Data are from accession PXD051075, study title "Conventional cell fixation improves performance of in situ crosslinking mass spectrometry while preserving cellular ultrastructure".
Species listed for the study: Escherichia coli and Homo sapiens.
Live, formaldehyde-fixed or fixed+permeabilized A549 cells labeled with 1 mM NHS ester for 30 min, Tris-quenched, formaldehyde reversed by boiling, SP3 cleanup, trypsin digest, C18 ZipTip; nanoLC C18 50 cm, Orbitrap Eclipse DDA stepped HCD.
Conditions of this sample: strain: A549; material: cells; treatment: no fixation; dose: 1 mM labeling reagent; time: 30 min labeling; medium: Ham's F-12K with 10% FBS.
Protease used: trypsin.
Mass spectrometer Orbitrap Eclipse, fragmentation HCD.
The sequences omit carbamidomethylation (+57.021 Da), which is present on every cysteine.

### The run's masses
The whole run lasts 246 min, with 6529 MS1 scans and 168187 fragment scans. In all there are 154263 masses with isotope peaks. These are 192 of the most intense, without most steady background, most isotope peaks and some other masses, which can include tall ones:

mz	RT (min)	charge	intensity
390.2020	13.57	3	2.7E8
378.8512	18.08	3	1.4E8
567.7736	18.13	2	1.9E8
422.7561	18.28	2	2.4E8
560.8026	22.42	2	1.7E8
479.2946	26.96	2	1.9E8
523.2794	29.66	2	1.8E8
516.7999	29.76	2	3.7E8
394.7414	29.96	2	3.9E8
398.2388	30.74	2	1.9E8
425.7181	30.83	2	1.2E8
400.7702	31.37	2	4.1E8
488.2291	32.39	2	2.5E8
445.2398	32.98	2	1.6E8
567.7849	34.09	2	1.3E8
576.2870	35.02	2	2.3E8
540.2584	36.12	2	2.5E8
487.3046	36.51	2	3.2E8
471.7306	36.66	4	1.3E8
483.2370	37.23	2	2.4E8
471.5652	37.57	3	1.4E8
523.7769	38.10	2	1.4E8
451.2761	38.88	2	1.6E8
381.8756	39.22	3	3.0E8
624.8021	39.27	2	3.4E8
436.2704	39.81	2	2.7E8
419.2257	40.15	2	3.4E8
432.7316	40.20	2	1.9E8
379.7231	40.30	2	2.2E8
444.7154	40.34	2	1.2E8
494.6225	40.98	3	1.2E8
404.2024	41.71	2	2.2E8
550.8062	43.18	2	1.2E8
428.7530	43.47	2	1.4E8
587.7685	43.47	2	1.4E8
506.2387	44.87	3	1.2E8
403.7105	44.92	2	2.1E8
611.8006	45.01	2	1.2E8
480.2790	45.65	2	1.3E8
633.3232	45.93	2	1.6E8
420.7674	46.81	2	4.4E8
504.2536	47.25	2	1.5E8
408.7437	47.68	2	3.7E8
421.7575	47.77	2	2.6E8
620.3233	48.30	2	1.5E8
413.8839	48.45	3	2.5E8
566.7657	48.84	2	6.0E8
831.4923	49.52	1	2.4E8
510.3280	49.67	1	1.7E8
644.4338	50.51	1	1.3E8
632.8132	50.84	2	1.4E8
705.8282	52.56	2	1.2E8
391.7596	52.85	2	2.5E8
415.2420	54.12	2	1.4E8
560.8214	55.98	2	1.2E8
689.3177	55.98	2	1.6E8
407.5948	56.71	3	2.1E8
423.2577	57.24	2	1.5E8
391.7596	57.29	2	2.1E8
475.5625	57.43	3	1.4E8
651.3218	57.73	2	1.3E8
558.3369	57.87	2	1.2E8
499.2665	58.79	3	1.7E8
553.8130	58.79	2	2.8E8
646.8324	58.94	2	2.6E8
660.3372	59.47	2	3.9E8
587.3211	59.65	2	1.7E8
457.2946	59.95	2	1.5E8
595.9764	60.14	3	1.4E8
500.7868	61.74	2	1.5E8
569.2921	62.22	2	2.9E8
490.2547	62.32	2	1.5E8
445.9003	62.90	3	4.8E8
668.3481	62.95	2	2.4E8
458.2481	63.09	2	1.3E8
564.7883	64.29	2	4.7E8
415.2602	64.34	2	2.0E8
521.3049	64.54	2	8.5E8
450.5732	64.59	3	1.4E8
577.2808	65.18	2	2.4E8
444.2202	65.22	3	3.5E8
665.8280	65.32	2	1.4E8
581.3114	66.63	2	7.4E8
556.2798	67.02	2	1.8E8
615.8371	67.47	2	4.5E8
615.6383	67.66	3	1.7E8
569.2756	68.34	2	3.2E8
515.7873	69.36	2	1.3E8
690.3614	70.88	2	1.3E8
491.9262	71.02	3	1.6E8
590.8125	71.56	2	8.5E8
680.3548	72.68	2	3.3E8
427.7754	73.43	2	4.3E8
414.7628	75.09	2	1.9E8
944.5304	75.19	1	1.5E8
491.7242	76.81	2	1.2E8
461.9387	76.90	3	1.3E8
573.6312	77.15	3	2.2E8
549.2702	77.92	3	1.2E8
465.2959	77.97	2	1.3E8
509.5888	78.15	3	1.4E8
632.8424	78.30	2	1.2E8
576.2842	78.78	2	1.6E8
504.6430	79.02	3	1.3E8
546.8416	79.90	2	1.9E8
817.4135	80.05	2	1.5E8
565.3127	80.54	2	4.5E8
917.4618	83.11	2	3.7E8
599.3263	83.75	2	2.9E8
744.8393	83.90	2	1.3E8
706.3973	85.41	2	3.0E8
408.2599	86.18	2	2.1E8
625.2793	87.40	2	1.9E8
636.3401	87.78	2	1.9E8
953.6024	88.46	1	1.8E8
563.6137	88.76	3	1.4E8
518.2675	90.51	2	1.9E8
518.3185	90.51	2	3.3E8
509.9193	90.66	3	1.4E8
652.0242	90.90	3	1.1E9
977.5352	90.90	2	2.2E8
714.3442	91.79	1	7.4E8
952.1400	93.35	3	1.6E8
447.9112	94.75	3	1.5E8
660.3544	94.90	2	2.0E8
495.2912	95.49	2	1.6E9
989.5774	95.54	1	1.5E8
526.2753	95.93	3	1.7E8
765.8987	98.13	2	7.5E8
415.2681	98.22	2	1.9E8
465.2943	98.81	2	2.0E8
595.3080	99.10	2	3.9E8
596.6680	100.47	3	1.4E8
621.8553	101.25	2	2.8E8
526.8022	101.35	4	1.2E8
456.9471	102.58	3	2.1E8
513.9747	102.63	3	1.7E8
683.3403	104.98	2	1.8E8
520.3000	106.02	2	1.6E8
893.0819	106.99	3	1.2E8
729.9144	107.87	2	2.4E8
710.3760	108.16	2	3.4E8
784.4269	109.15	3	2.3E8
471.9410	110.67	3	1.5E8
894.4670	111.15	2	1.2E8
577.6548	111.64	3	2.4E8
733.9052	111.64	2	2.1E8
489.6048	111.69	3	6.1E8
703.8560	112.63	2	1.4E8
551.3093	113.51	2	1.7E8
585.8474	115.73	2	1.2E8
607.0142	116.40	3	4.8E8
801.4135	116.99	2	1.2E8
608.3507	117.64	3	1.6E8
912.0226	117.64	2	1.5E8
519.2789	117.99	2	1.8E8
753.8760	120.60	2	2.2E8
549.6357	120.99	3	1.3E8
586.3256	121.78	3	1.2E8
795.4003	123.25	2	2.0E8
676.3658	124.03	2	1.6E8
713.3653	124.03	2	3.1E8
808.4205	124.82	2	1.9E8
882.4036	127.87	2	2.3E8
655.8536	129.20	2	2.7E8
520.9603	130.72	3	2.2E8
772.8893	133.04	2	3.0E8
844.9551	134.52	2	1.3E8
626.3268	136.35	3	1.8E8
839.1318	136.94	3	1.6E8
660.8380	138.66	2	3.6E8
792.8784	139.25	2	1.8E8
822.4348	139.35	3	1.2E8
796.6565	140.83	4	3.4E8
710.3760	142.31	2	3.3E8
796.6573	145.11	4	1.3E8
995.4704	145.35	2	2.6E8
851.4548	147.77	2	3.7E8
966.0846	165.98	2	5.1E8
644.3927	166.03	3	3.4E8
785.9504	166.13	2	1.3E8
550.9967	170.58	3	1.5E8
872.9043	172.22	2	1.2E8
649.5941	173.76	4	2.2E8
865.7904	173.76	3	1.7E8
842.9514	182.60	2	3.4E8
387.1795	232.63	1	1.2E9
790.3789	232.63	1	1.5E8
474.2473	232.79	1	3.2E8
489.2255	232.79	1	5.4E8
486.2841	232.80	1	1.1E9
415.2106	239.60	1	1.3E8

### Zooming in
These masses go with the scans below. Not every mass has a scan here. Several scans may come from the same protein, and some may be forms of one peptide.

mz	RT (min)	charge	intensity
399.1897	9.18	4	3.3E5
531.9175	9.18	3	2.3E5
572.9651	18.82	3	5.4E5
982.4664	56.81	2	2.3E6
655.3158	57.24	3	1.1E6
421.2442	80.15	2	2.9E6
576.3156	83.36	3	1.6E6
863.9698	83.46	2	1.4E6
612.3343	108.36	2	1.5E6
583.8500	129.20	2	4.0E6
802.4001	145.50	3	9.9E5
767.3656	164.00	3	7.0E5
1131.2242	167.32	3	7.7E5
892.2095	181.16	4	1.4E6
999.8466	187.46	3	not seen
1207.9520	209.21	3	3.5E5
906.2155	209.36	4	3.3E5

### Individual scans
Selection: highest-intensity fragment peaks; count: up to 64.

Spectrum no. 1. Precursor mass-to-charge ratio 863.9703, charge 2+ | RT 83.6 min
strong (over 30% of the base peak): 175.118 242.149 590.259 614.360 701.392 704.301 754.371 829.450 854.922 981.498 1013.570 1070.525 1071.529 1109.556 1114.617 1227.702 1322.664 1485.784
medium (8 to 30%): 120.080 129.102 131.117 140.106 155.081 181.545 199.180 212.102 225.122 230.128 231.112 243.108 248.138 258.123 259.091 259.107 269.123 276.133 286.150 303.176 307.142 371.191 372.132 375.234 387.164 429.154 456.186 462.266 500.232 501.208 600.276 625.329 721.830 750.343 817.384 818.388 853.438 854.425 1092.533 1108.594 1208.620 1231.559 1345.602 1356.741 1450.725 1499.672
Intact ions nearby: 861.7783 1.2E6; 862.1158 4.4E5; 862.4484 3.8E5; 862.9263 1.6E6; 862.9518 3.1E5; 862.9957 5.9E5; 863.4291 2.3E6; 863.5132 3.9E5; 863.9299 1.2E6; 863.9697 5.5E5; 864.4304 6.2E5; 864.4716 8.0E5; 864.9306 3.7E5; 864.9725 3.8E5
Peak labels:
  175.118 y1
  303.176 y2
  614.360 y5
  701.392 y6
  829.450 y7
  1013.570 y8
  1114.617 y9
  1227.702 y10
  1356.741 y11
  1485.784 y12
  242.149 b2
  371.191 b3
  500.232 b4
  286.150 y2-NH3
  225.122 b2-NH3
First choice: LQEEITK[Propionyl]QSPTLQR
Estimated probability: 0.90
Other contenders: none close
Source protein: Ubiquitin carboxyl-terminal hydrolase 14 (USP14, P54578)

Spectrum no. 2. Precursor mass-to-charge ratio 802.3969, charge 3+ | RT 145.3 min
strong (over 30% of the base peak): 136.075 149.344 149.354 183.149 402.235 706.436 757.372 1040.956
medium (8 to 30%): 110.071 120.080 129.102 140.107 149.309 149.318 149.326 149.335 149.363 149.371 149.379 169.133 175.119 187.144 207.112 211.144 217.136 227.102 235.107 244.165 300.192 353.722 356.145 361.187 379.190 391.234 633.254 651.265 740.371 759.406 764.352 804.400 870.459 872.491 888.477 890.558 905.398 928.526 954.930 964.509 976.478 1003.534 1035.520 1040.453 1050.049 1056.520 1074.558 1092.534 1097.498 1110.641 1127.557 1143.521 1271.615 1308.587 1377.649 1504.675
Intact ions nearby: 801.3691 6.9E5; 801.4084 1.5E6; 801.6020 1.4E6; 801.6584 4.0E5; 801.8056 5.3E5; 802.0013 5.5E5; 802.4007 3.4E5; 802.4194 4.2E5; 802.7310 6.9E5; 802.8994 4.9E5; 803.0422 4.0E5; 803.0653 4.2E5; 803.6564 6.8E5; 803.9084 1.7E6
Peak labels:
  402.235 y4
  757.372 y7
  379.190 y7 2+
  870.459 y8
  1056.520 y10
  1127.557 y11
  1271.615 y13
  759.406 b7
  872.491 b8
  1003.534 b9
  129.102 y1-H2O
  356.145 internal PEE
First choice: IKN[Deamidated]GMTLLMMGSADALPEEPSAK
Estimated probability: 0.80
Other contenders: none close
Source protein: Ubiquitin carboxyl-terminal hydrolase 14 (USP14, P54578), if the peptide is right

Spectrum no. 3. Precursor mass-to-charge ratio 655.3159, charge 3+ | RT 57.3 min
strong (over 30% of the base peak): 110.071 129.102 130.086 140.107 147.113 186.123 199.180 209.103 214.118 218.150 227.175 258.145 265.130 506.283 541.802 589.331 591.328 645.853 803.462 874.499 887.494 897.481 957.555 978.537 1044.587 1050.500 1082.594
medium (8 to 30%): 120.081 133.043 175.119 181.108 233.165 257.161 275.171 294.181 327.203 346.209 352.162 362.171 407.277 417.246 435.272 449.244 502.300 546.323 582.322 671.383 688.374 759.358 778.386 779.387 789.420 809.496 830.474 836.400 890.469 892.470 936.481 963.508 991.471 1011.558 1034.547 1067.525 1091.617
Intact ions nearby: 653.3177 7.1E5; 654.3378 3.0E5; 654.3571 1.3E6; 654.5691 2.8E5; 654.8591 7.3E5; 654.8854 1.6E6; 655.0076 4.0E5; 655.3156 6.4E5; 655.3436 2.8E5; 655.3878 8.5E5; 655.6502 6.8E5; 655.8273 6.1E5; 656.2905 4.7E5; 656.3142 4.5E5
Peak labels:
  147.113 y1
  275.171 y2
  502.300 y5
  589.331 y6
  830.474 y8
  887.494 y9
  214.118 b2
  327.203 b3
  129.102 y1-H2O
  130.086 y1-NH3
  257.161 y2-H2O
  258.145 y2-NH3
  186.123 a2
  133.043 immonium C(cam)
First choice: NVLCSACSGQGGK[Propionyl]SGAVQK
Estimated probability: 0.40
Other contenders: none close
Source protein: DnaJ homolog subfamily A member 2 (DNAJA2, O60884), if the peptide is right

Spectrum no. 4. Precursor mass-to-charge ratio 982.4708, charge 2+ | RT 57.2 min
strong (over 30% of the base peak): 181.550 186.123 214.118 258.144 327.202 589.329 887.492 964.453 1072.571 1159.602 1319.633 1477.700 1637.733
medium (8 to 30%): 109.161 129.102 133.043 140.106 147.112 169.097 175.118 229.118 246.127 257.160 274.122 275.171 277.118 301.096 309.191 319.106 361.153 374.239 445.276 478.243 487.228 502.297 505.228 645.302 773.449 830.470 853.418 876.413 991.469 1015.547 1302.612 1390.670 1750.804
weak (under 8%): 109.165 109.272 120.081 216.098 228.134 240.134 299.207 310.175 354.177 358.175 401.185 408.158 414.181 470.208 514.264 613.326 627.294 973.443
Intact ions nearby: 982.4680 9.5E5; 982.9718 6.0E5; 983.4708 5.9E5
Peak labels:
  147.112 y1
  275.171 y2
  374.239 y3
  445.276 y4
  502.297 y5
  589.329 y6
  773.449 y7
  830.470 y8
  887.492 y9
  1015.547 y10
  1072.571 y11
  1159.602 y12
  1319.633 y13
  1390.670 y14
  1477.700 y15
  1637.733 y16
  1750.804 y17
  214.118 b2
  327.202 b3
  487.228 b4
  645.302 b6
  129.102 y1-H2O
  257.160 y2-H2O
  258.144 y2-NH3
  1302.612 y13-NH3
  309.191 b3-H2O
  310.175 b3-NH3
  470.208 b4-NH3
  627.294 b6-H2O
  186.123 a2
  299.207 a3
  216.098 internal SGA
  228.134 internal VQ
  246.127 internal LC-CO
  274.122 internal LC
  301.096 internal CSA-H2O
  319.106 internal CSA
  361.153 internal LCS
  133.043 immonium C(cam)
First choice: NVLCSACSGQGGK[Propionyl]SGAVQK
Estimated probability: 0.90
Other contenders: none close
Source protein: DnaJ homolog subfamily A member 2 (DNAJA2, O60884)

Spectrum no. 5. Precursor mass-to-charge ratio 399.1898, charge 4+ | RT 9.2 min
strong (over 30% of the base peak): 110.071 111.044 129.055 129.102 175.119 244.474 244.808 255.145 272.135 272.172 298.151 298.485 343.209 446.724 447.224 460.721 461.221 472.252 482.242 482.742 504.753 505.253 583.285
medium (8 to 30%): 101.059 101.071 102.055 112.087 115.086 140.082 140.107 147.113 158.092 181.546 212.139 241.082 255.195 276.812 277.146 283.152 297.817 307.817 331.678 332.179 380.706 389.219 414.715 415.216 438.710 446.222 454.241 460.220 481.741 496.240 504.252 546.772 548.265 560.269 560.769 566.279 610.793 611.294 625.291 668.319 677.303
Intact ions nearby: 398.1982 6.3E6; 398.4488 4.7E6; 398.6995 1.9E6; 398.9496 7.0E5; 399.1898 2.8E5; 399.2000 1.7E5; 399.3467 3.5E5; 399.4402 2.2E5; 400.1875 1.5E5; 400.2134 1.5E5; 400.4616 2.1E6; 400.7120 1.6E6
Peak labels:
  175.119 y1
  548.265 y4
  677.303 y5
  158.092 y1-NH3
  101.071 immonium Q
  102.055 immonium E
  110.071 immonium H
  112.087 immonium R-NH3
First choice: MAQHQK[Propionyl]HENQMR
Estimated probability: 0.35
Other contenders: none close
Source protein: STE20-like serine/threonine-protein kinase (SLK, Q9H2G2), if the peptide is right

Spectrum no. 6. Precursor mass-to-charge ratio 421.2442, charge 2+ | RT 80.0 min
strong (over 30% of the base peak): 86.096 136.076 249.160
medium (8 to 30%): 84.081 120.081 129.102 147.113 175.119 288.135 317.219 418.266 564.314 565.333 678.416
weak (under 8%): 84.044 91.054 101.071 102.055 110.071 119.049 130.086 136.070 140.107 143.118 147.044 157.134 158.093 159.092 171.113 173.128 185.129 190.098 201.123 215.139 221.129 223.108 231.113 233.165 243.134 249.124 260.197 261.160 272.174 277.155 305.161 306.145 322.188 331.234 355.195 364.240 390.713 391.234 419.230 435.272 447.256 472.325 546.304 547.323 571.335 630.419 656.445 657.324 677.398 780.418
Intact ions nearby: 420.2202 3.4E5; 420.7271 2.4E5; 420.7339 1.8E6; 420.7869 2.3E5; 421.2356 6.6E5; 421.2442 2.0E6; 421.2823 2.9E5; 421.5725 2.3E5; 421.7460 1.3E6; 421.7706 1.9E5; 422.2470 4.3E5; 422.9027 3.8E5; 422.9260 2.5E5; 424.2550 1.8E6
Peak labels:
  147.113 y1
  260.197 y2
  317.219 y3
  418.266 y4
  565.333 y5
  678.416 y6
  277.155 b2
  129.102 y1-H2O
  130.086 y1-NH3
  201.123 y4-NH3 2+
  547.323 y5-H2O
  249.160 a2
  143.118 internal GL-CO
  171.113 internal GL
  221.129 internal FT-CO
  231.113 internal FT-H2O
  233.165 internal LF-CO
  249.124 internal FT
  261.160 internal LF
  288.135 internal FTG-H2O
  306.145 internal FTG
  419.230 internal LFTG
  84.081 immonium K-NH3
  86.096 immonium L/I
  120.081 immonium F
  136.076 immonium Y
First choice: YLFTGLK
Estimated probability: 0.99
Other contenders: none close
Source protein: Ubiquitin carboxyl-terminal hydrolase 14 (USP14, P54578)

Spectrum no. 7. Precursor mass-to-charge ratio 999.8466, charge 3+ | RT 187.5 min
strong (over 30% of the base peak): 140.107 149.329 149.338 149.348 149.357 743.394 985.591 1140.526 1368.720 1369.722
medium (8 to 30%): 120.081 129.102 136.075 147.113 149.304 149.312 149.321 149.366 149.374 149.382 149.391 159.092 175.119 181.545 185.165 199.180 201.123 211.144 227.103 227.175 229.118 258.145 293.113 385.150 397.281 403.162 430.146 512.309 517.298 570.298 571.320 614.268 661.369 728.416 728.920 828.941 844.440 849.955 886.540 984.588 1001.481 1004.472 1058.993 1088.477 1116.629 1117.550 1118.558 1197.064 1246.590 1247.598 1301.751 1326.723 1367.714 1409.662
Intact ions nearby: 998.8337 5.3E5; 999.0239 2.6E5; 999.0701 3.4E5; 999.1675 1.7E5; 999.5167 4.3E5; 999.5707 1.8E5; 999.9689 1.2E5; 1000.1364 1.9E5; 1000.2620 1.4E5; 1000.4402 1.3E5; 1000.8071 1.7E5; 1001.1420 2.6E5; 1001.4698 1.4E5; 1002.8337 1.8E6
Peak labels:
  147.113 y1
  517.298 y4
  743.394 y6
  844.440 y7
  1004.472 y8
  1117.550 y9
  1246.590 y10
  1409.662 y11
  397.281 b3
  512.309 b4
  886.540 b7
  728.416 b12 2+
  129.102 y1-H2O
  258.145 y2-H2O
  1118.558 b18-NH3 2+
  185.165 a2
  403.162 internal ELC
  570.298 internal PLMLD
  120.081 immonium F
  136.075 immonium Y
  728.920 b12 2+ iso1
  1247.598 y10 iso1
First choice: VLK[Propionyl]DVKFPLMLDMYELCTPELQEK with an M+2 precursor
Estimated probability: 0.90
Other contenders: none close
Source protein: Ubiquitin carboxyl-terminal hydrolase 14 (USP14, P54578)

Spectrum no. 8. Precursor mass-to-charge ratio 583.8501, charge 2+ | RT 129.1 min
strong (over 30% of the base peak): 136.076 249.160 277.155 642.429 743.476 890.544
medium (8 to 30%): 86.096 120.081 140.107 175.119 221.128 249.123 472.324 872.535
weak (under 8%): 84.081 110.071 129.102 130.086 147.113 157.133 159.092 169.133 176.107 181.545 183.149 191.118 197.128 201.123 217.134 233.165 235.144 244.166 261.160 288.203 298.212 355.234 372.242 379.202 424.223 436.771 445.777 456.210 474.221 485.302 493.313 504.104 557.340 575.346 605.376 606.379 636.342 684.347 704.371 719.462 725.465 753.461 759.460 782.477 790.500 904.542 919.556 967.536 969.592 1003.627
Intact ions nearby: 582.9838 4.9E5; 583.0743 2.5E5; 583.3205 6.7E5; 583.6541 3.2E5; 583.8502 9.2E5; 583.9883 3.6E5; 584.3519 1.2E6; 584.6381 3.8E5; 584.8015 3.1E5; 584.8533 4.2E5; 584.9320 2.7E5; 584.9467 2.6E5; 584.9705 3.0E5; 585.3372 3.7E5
Relative to scan 6, this peptide measures about 325.21 Da heavier. Recurring here: that scan's b2. Moved by the same mass: that scan's y1 to 472.324 (y3 here), y3 to 642.429 (y5 here), y4 to 743.476 (y6 here), y5 to 890.544 (y7 here), y6 to 1003.627 (y8 here).
Peak labels:
  175.119 y1
  288.203 y2
  472.324 y3
  642.429 y5
  743.476 y6
  372.242 y6 2+
  890.544 y7
  445.777 y7 2+
  1003.627 y8
  277.155 b2
  424.223 b3
  725.465 y6-H2O
  872.535 y7-H2O
  436.771 y7-H2O 2+
  493.313 y8-H2O 2+
  249.160 a2
  221.128 internal FT-CO
  233.165 internal LF-CO
  249.123 internal FT
  261.160 internal LF
  298.212 internal LK[Propionyl]
  355.234 internal GLK[Propionyl]
  86.096 immonium L/I
  120.081 immonium F
  136.076 immonium Y
First choice: YLFTGLK[Propionyl]LR
Estimated probability: 0.90
Other contenders: none close
Source protein: Ubiquitin carboxyl-terminal hydrolase 14 (USP14, P54578)

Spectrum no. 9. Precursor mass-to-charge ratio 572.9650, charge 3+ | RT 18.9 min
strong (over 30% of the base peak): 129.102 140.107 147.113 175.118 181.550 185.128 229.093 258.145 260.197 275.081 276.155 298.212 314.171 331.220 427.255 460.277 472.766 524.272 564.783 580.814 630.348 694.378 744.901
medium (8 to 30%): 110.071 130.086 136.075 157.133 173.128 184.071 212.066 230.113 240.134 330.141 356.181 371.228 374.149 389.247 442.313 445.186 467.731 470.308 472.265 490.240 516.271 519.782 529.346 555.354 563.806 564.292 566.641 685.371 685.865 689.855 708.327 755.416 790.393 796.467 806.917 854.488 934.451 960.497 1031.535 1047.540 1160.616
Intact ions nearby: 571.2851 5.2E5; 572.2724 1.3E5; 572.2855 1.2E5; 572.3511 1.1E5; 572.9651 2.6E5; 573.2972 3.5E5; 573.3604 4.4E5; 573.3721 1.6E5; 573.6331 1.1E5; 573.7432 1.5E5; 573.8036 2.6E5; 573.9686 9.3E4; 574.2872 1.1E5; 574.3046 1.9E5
Peak labels:
  147.113 y1
  389.247 y3
  934.451 y7
  467.731 y7 2+
  1047.540 y8
  524.272 y8 2+
  1160.616 y9
  580.814 y9 2+
  630.348 y10 2+
  694.378 y11 2+
  744.901 y12 2+
  229.093 b2
  330.141 b3
  129.102 y1-H2O
  130.086 y1-NH3
  685.865 y11-NH3 2+
  212.066 b2-NH3
First choice: NNTQVLINCRN[Deamidated]NKK
Estimated probability: 0.80
Other contenders: NNTQVLINCRNN[Deamidated]KK (0.10); NNTQVLIN[Deamidated]CRNNKK (0.05)
Source protein: Small nuclear ribonucleoprotein Sm D2 (SNRPD2, P62316)

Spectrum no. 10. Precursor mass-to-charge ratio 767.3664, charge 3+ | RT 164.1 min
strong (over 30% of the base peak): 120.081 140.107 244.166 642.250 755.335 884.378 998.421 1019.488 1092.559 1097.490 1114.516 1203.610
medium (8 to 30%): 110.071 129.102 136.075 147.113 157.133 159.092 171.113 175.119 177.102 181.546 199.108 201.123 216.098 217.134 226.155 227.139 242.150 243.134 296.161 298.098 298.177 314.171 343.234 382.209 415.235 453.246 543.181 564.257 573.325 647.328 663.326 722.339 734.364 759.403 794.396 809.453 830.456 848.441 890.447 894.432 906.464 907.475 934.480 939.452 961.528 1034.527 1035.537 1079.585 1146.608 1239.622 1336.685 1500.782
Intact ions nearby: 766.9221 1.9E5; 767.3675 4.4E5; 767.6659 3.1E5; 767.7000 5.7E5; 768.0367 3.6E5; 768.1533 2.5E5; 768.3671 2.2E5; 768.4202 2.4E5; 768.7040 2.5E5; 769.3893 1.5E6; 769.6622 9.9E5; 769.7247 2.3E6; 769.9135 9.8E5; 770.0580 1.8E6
Peak labels:
  147.113 y1
  244.166 y2
  343.234 y3
  573.325 y5
  759.403 y6
  890.447 y7
  1019.488 y8
  1203.610 y9
  298.098 b2
  543.181 b4
  642.250 b5
  755.335 b6
  884.378 b7
  998.421 b8
  1097.490 b9
  129.102 y1-H2O
  226.155 y2-H2O
  227.139 y2-NH3
  243.134 internal LE
  296.161 internal K[Propionyl]E-H2O
  314.171 internal K[Propionyl]E
  110.071 immonium H
  159.092 immonium W
First choice: HCNMVLENVK[Propionyl]EMWTEVPK
Estimated probability: 0.90
Other contenders: none close
Source protein: Small nuclear ribonucleoprotein Sm D2 (SNRPD2, P62316)

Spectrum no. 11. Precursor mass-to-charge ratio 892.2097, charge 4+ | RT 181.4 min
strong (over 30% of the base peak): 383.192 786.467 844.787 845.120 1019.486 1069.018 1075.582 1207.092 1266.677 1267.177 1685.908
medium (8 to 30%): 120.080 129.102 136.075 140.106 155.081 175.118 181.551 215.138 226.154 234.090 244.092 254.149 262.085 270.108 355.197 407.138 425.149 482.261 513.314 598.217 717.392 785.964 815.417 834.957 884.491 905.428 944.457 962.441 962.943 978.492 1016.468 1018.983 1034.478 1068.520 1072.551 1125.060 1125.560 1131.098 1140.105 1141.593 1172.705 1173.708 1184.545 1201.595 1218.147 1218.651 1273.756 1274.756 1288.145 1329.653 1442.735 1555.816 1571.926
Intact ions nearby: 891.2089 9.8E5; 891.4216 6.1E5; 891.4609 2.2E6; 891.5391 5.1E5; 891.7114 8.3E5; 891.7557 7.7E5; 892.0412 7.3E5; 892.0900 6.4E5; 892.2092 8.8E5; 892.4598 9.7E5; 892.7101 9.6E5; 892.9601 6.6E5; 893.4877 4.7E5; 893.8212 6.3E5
Peak labels:
  175.118 y1
  815.417 y6
  944.457 y7
  1072.551 y8
  1201.595 y9
  1329.653 y10
  1442.735 y11
  1555.816 y12
  834.957 y13 2+
  884.491 y14 2+
  1075.582 y18 2+
  717.392 y18 3+
  1140.105 y19 2+
  1218.147 y21 2+
  1266.677 y22 2+
  844.787 y22 3+
  215.138 b2
  1034.478 b10
  1131.098 y19-H2O 2+
  1016.468 b10-H2O
  254.149 internal PGV
  270.108 internal PGD
  383.192 internal PGVE
  482.261 internal PGDIV
  120.080 immonium F
  845.120 y22 3+ iso1
  1218.651 y21 2+ iso1
  1267.177 y22 2+ iso1
First choice: ITFTGEADQAPGVEPGDIVLLLQEKEHEVFQR
Estimated probability: 0.90
Other contenders: none close
Source protein: DnaJ homolog subfamily A member 2 (DNAJA2, O60884)

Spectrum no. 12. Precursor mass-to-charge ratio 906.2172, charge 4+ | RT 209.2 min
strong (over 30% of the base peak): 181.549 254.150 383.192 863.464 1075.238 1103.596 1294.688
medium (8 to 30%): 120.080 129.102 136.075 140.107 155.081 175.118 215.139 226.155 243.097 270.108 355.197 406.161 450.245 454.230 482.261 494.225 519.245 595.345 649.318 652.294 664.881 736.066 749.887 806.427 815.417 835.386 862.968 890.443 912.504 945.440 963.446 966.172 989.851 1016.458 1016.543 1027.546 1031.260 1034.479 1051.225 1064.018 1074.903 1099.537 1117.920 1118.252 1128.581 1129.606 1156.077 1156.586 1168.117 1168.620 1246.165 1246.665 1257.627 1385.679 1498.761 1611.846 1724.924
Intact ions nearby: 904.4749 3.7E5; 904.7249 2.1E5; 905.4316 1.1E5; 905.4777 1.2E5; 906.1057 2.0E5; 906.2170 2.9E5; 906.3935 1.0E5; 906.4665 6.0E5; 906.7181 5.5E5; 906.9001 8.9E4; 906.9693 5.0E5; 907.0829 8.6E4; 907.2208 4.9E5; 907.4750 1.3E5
Relative to scan 11, this peptide measures about 56.03 Da heavier. Recurring here: that scan's b2, b10, y1 and y6. Moved by the same mass: that scan's y8 to 1128.581, y9 to 1257.627, y10 to 1385.679, y11 to 1498.761, y12 to 1611.846.
Peak labels:
  175.118 y1
  450.245 y3
  815.417 y6
  1128.581 y8
  1257.627 y9
  1385.679 y10
  1498.761 y11
  749.887 y11 2+
  1611.846 y12
  806.427 y12 2+
  1724.924 y13
  862.968 y13 2+
  912.504 y14 2+
  1103.596 y18 2+
  736.066 y18 3+
  1168.117 y19 2+
  1246.165 y21 2+
  1294.688 y22 2+
  863.464 y22 3+
  215.139 b2
  649.318 b6
  835.386 b8
  963.446 b9
  1034.479 b10
  1016.458 b10-H2O
  155.081 internal PG
  254.150 internal PGV
  270.108 internal PGD
  383.192 internal PGVE
  482.261 internal PGDIV
  595.345 internal PGDIVL
  120.080 immonium F
  1168.620 y19 2+ iso1
  1246.665 y21 2+ iso1
First choice: ITFTGEADQAPGVEPGDIVLLLQEK[Propionyl]EHEVFQR
Estimated probability: 0.90
Other contenders: none close
Source protein: DnaJ homolog subfamily A member 2 (DNAJA2, O60884)

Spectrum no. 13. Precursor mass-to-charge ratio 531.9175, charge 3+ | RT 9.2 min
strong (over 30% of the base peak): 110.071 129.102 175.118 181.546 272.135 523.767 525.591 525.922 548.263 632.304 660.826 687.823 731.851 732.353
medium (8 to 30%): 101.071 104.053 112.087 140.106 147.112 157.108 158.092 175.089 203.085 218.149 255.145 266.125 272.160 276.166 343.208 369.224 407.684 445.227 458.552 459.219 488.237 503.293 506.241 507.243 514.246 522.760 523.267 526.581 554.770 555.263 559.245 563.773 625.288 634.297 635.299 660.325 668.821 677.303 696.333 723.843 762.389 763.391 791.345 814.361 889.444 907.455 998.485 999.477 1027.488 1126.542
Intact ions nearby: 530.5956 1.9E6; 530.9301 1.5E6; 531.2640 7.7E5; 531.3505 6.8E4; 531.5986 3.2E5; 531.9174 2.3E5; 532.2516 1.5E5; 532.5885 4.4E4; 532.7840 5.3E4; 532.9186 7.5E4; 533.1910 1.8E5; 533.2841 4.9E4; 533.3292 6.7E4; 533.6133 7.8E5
Peak labels:
  175.118 y1
  548.263 y4
  677.303 y5
  814.361 y6
  407.684 y6 2+
  998.485 y7
  1126.542 y8
  563.773 y8 2+
  632.304 y9 2+
  696.333 y10 2+
  731.851 y11 2+
  488.237 y11 3+
  203.085 b2
  459.219 b7 2+
  157.108 y1-H2O
  158.092 y1-NH3
  554.770 y8-H2O 2+
  555.263 y8-NH3 2+
  687.823 y10-NH3 2+
  175.089 a2
  101.071 immonium Q
  104.053 immonium M
  110.071 immonium H
  112.087 immonium R-NH3
  732.353 y11 2+ iso1
First choice: MAQHQK[Propionyl]HENQMR
Estimated probability: 0.90
Other contenders: none close
Source protein: STE20-like serine/threonine-protein kinase (SLK, Q9H2G2)

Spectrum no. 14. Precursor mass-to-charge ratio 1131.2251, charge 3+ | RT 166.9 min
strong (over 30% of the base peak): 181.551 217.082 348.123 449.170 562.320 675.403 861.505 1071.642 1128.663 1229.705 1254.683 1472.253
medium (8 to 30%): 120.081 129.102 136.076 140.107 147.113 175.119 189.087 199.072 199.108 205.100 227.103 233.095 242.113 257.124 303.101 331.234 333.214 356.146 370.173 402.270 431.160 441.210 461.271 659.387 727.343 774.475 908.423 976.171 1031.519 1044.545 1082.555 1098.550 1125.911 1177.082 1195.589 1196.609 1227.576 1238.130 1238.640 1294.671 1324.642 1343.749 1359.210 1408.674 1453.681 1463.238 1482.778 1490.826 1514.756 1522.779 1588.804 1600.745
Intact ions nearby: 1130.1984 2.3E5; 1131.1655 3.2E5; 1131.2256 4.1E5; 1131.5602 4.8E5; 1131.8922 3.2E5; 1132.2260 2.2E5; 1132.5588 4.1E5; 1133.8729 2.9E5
Peak labels:
  147.113 y1
  333.214 y3
  461.271 y4
  562.320 y5
  675.403 y6
  774.475 y7
  861.505 y8
  1071.642 y10
  1128.663 y11
  1229.705 y12
  1343.749 y13
  1490.826 y14
  1238.130 y21 2+
  1294.671 y22 2+
  1359.210 y23 2+
  1472.253 y25 2+
  1522.779 y26 2+
  217.082 b2
  348.123 b3
  449.170 b4
  129.102 y1-H2O
  1463.238 y25-H2O 2+
  199.072 b2-H2O
  431.160 b4-H2O
  189.087 a2
  199.108 internal TP
  205.100 internal MT-CO
  227.103 internal PE
  233.095 internal MT
  356.146 internal PEE
  370.173 internal NTGP
  120.081 immonium F
  1238.640 y21 2+ iso1
First choice: SEMTPEELQK[Propionyl]REEEEFNTGPLSVLTQSVK
Estimated probability: 0.90
Other contenders: none close
Source protein: Small nuclear ribonucleoprotein Sm D2 (SNRPD2, P62316)

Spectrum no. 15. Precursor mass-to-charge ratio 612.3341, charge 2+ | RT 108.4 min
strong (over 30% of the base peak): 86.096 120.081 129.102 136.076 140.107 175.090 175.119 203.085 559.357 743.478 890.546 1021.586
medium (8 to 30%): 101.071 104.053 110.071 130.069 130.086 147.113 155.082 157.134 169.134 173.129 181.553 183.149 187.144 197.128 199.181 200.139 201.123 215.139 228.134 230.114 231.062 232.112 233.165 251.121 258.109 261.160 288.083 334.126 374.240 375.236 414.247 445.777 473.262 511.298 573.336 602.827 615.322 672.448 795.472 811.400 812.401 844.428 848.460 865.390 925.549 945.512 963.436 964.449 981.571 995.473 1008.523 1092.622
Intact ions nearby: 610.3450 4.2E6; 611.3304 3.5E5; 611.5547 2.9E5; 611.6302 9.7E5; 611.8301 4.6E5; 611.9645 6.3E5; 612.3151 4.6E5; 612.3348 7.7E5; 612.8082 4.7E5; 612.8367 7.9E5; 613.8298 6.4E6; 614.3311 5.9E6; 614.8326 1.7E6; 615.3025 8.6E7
Peak labels:
  175.119 y1
  375.236 y3
  559.357 y4
  743.478 y5
  890.546 y6
  445.777 y6 2+
  1021.586 y7
  511.298 y7 2+
  1092.622 y8
  203.085 b2
  334.126 b3
  175.090 a2
  173.129 internal SL-CO
  201.123 internal SL
  86.096 immonium L/I
  104.053 immonium M
  120.081 immonium F
First choice: MAMFK[Propionyl]K[Propionyl]SLR
Estimated probability: 0.90
Other contenders: none close
Source protein: STE20-like serine/threonine-protein kinase (SLK, Q9H2G2)

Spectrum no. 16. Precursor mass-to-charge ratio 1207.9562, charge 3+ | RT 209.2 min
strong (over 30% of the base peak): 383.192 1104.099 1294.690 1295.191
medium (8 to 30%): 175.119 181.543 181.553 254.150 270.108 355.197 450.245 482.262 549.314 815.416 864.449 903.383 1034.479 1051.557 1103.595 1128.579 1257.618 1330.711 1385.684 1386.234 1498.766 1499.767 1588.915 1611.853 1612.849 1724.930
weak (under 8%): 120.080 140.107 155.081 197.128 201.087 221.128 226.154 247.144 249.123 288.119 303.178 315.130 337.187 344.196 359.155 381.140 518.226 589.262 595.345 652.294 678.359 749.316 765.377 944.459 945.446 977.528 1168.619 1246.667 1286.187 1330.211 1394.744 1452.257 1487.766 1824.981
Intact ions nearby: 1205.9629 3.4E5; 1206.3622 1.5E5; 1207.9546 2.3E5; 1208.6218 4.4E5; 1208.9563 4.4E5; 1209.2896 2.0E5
The same neutral mass as scan 12, at another charge and at about the same time. The peaks in common include that scan's y8, y9, y10, y11, y12, y13, y18 2+ and y22 2+.
Peak labels:
  175.119 y1
  303.178 y2
  450.245 y3
  549.314 y4
  678.359 y5
  815.416 y6
  944.459 y7
  1128.579 y8
  1257.618 y9
  1385.684 y10
  1498.766 y11
  1611.853 y12
  1724.930 y13
  1103.595 y18 2+
  1294.690 y22 2+
  1330.211 y23 2+
  1034.479 b10
  1286.187 y22-NH3 2+
  197.128 b2-H2O
  344.196 b3-H2O
  254.150 internal PGV
  270.108 internal PGD
  288.119 internal TGE
  315.130 internal ADQ
  359.155 internal TGEA
  383.192 internal PGVE
  482.262 internal PGDIV
  595.345 internal PGDIVL
  120.080 immonium F
  1104.099 y18 2+ iso1
  1295.191 y22 2+ iso1
  1499.767 y11 iso1
  1612.849 y12 iso1
First choice: ITFTGEADQAPGVEPGDIVLLLQEK[Propionyl]EHEVFQR
Estimated probability: 0.90
Other contenders: none close
Source protein: DnaJ homolog subfamily A member 2 (DNAJA2, O60884)

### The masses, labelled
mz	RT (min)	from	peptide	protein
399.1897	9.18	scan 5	MAQHQK[Propionyl]HENQMR (only a guess)	SLK, if the peptide is right
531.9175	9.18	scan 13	MAQHQK[Propionyl]HENQMR	SLK
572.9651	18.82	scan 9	NNTQVLINCRN[Deamidated]NKK (site uncertain)	SNRPD2
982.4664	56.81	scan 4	NVLCSACSGQGGK[Propionyl]SGAVQK	DNAJA2
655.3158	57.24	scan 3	NVLCSACSGQGGK[Propionyl]SGAVQK (only a guess)	DNAJA2, if the peptide is right
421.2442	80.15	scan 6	YLFTGLK	USP14
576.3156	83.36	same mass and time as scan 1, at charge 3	LQEEITK[Propionyl]QSPTLQR	USP14
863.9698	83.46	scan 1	LQEEITK[Propionyl]QSPTLQR	USP14
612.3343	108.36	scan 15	MAMFK[Propionyl]K[Propionyl]SLR	SLK
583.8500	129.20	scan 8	YLFTGLK[Propionyl]LR	USP14
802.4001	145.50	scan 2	IKN[Deamidated]GMTLLMMGSADALPEEPSAK (uncertain)	USP14, if the peptide is right
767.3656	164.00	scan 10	HCNMVLENVK[Propionyl]EMWTEVPK	SNRPD2
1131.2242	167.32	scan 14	SEMTPEELQK[Propionyl]REEEEFNTGPLSVLTQSVK	SNRPD2
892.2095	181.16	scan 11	ITFTGEADQAPGVEPGDIVLLLQEKEHEVFQR	DNAJA2
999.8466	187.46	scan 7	VLK[Propionyl]DVKFPLMLDMYELCTPELQEK with an M+2 precursor	USP14
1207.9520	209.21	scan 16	ITFTGEADQAPGVEPGDIVLLLQEK[Propionyl]EHEVFQR	DNAJA2
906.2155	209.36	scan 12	ITFTGEADQAPGVEPGDIVLLLQEK[Propionyl]EHEVFQR	DNAJA2

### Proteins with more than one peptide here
- Scans 1, 6, 7 and 8: 4 peptides of Ubiquitin carboxyl-terminal hydrolase 14 (USP14, P54578). These scans cover residues 285-307 and 343-366 of its 494 residues. Scan 2 may belong here too.
- Scans 4, 11, 12 and 16: 2 peptides of DnaJ homolog subfamily A member 2 (DNAJA2, O60884). These scans cover residues 140-158 and 231-262 of its 412 residues. Scan 3 may belong here too.
- Scans 9, 10 and 14: 3 peptides of Small nuclear ribonucleoprotein Sm D2 (SNRPD2, P62316). These scans cover residues 9-51 and 62-79 of its 118 residues.
- Scans 13 and 15: 2 peptides of STE20-like serine/threonine-protein kinase (SLK, Q9H2G2). These scans cover residues 1083-1091 and 1121-1132 of its 1235 residues. Scan 5 may belong here too.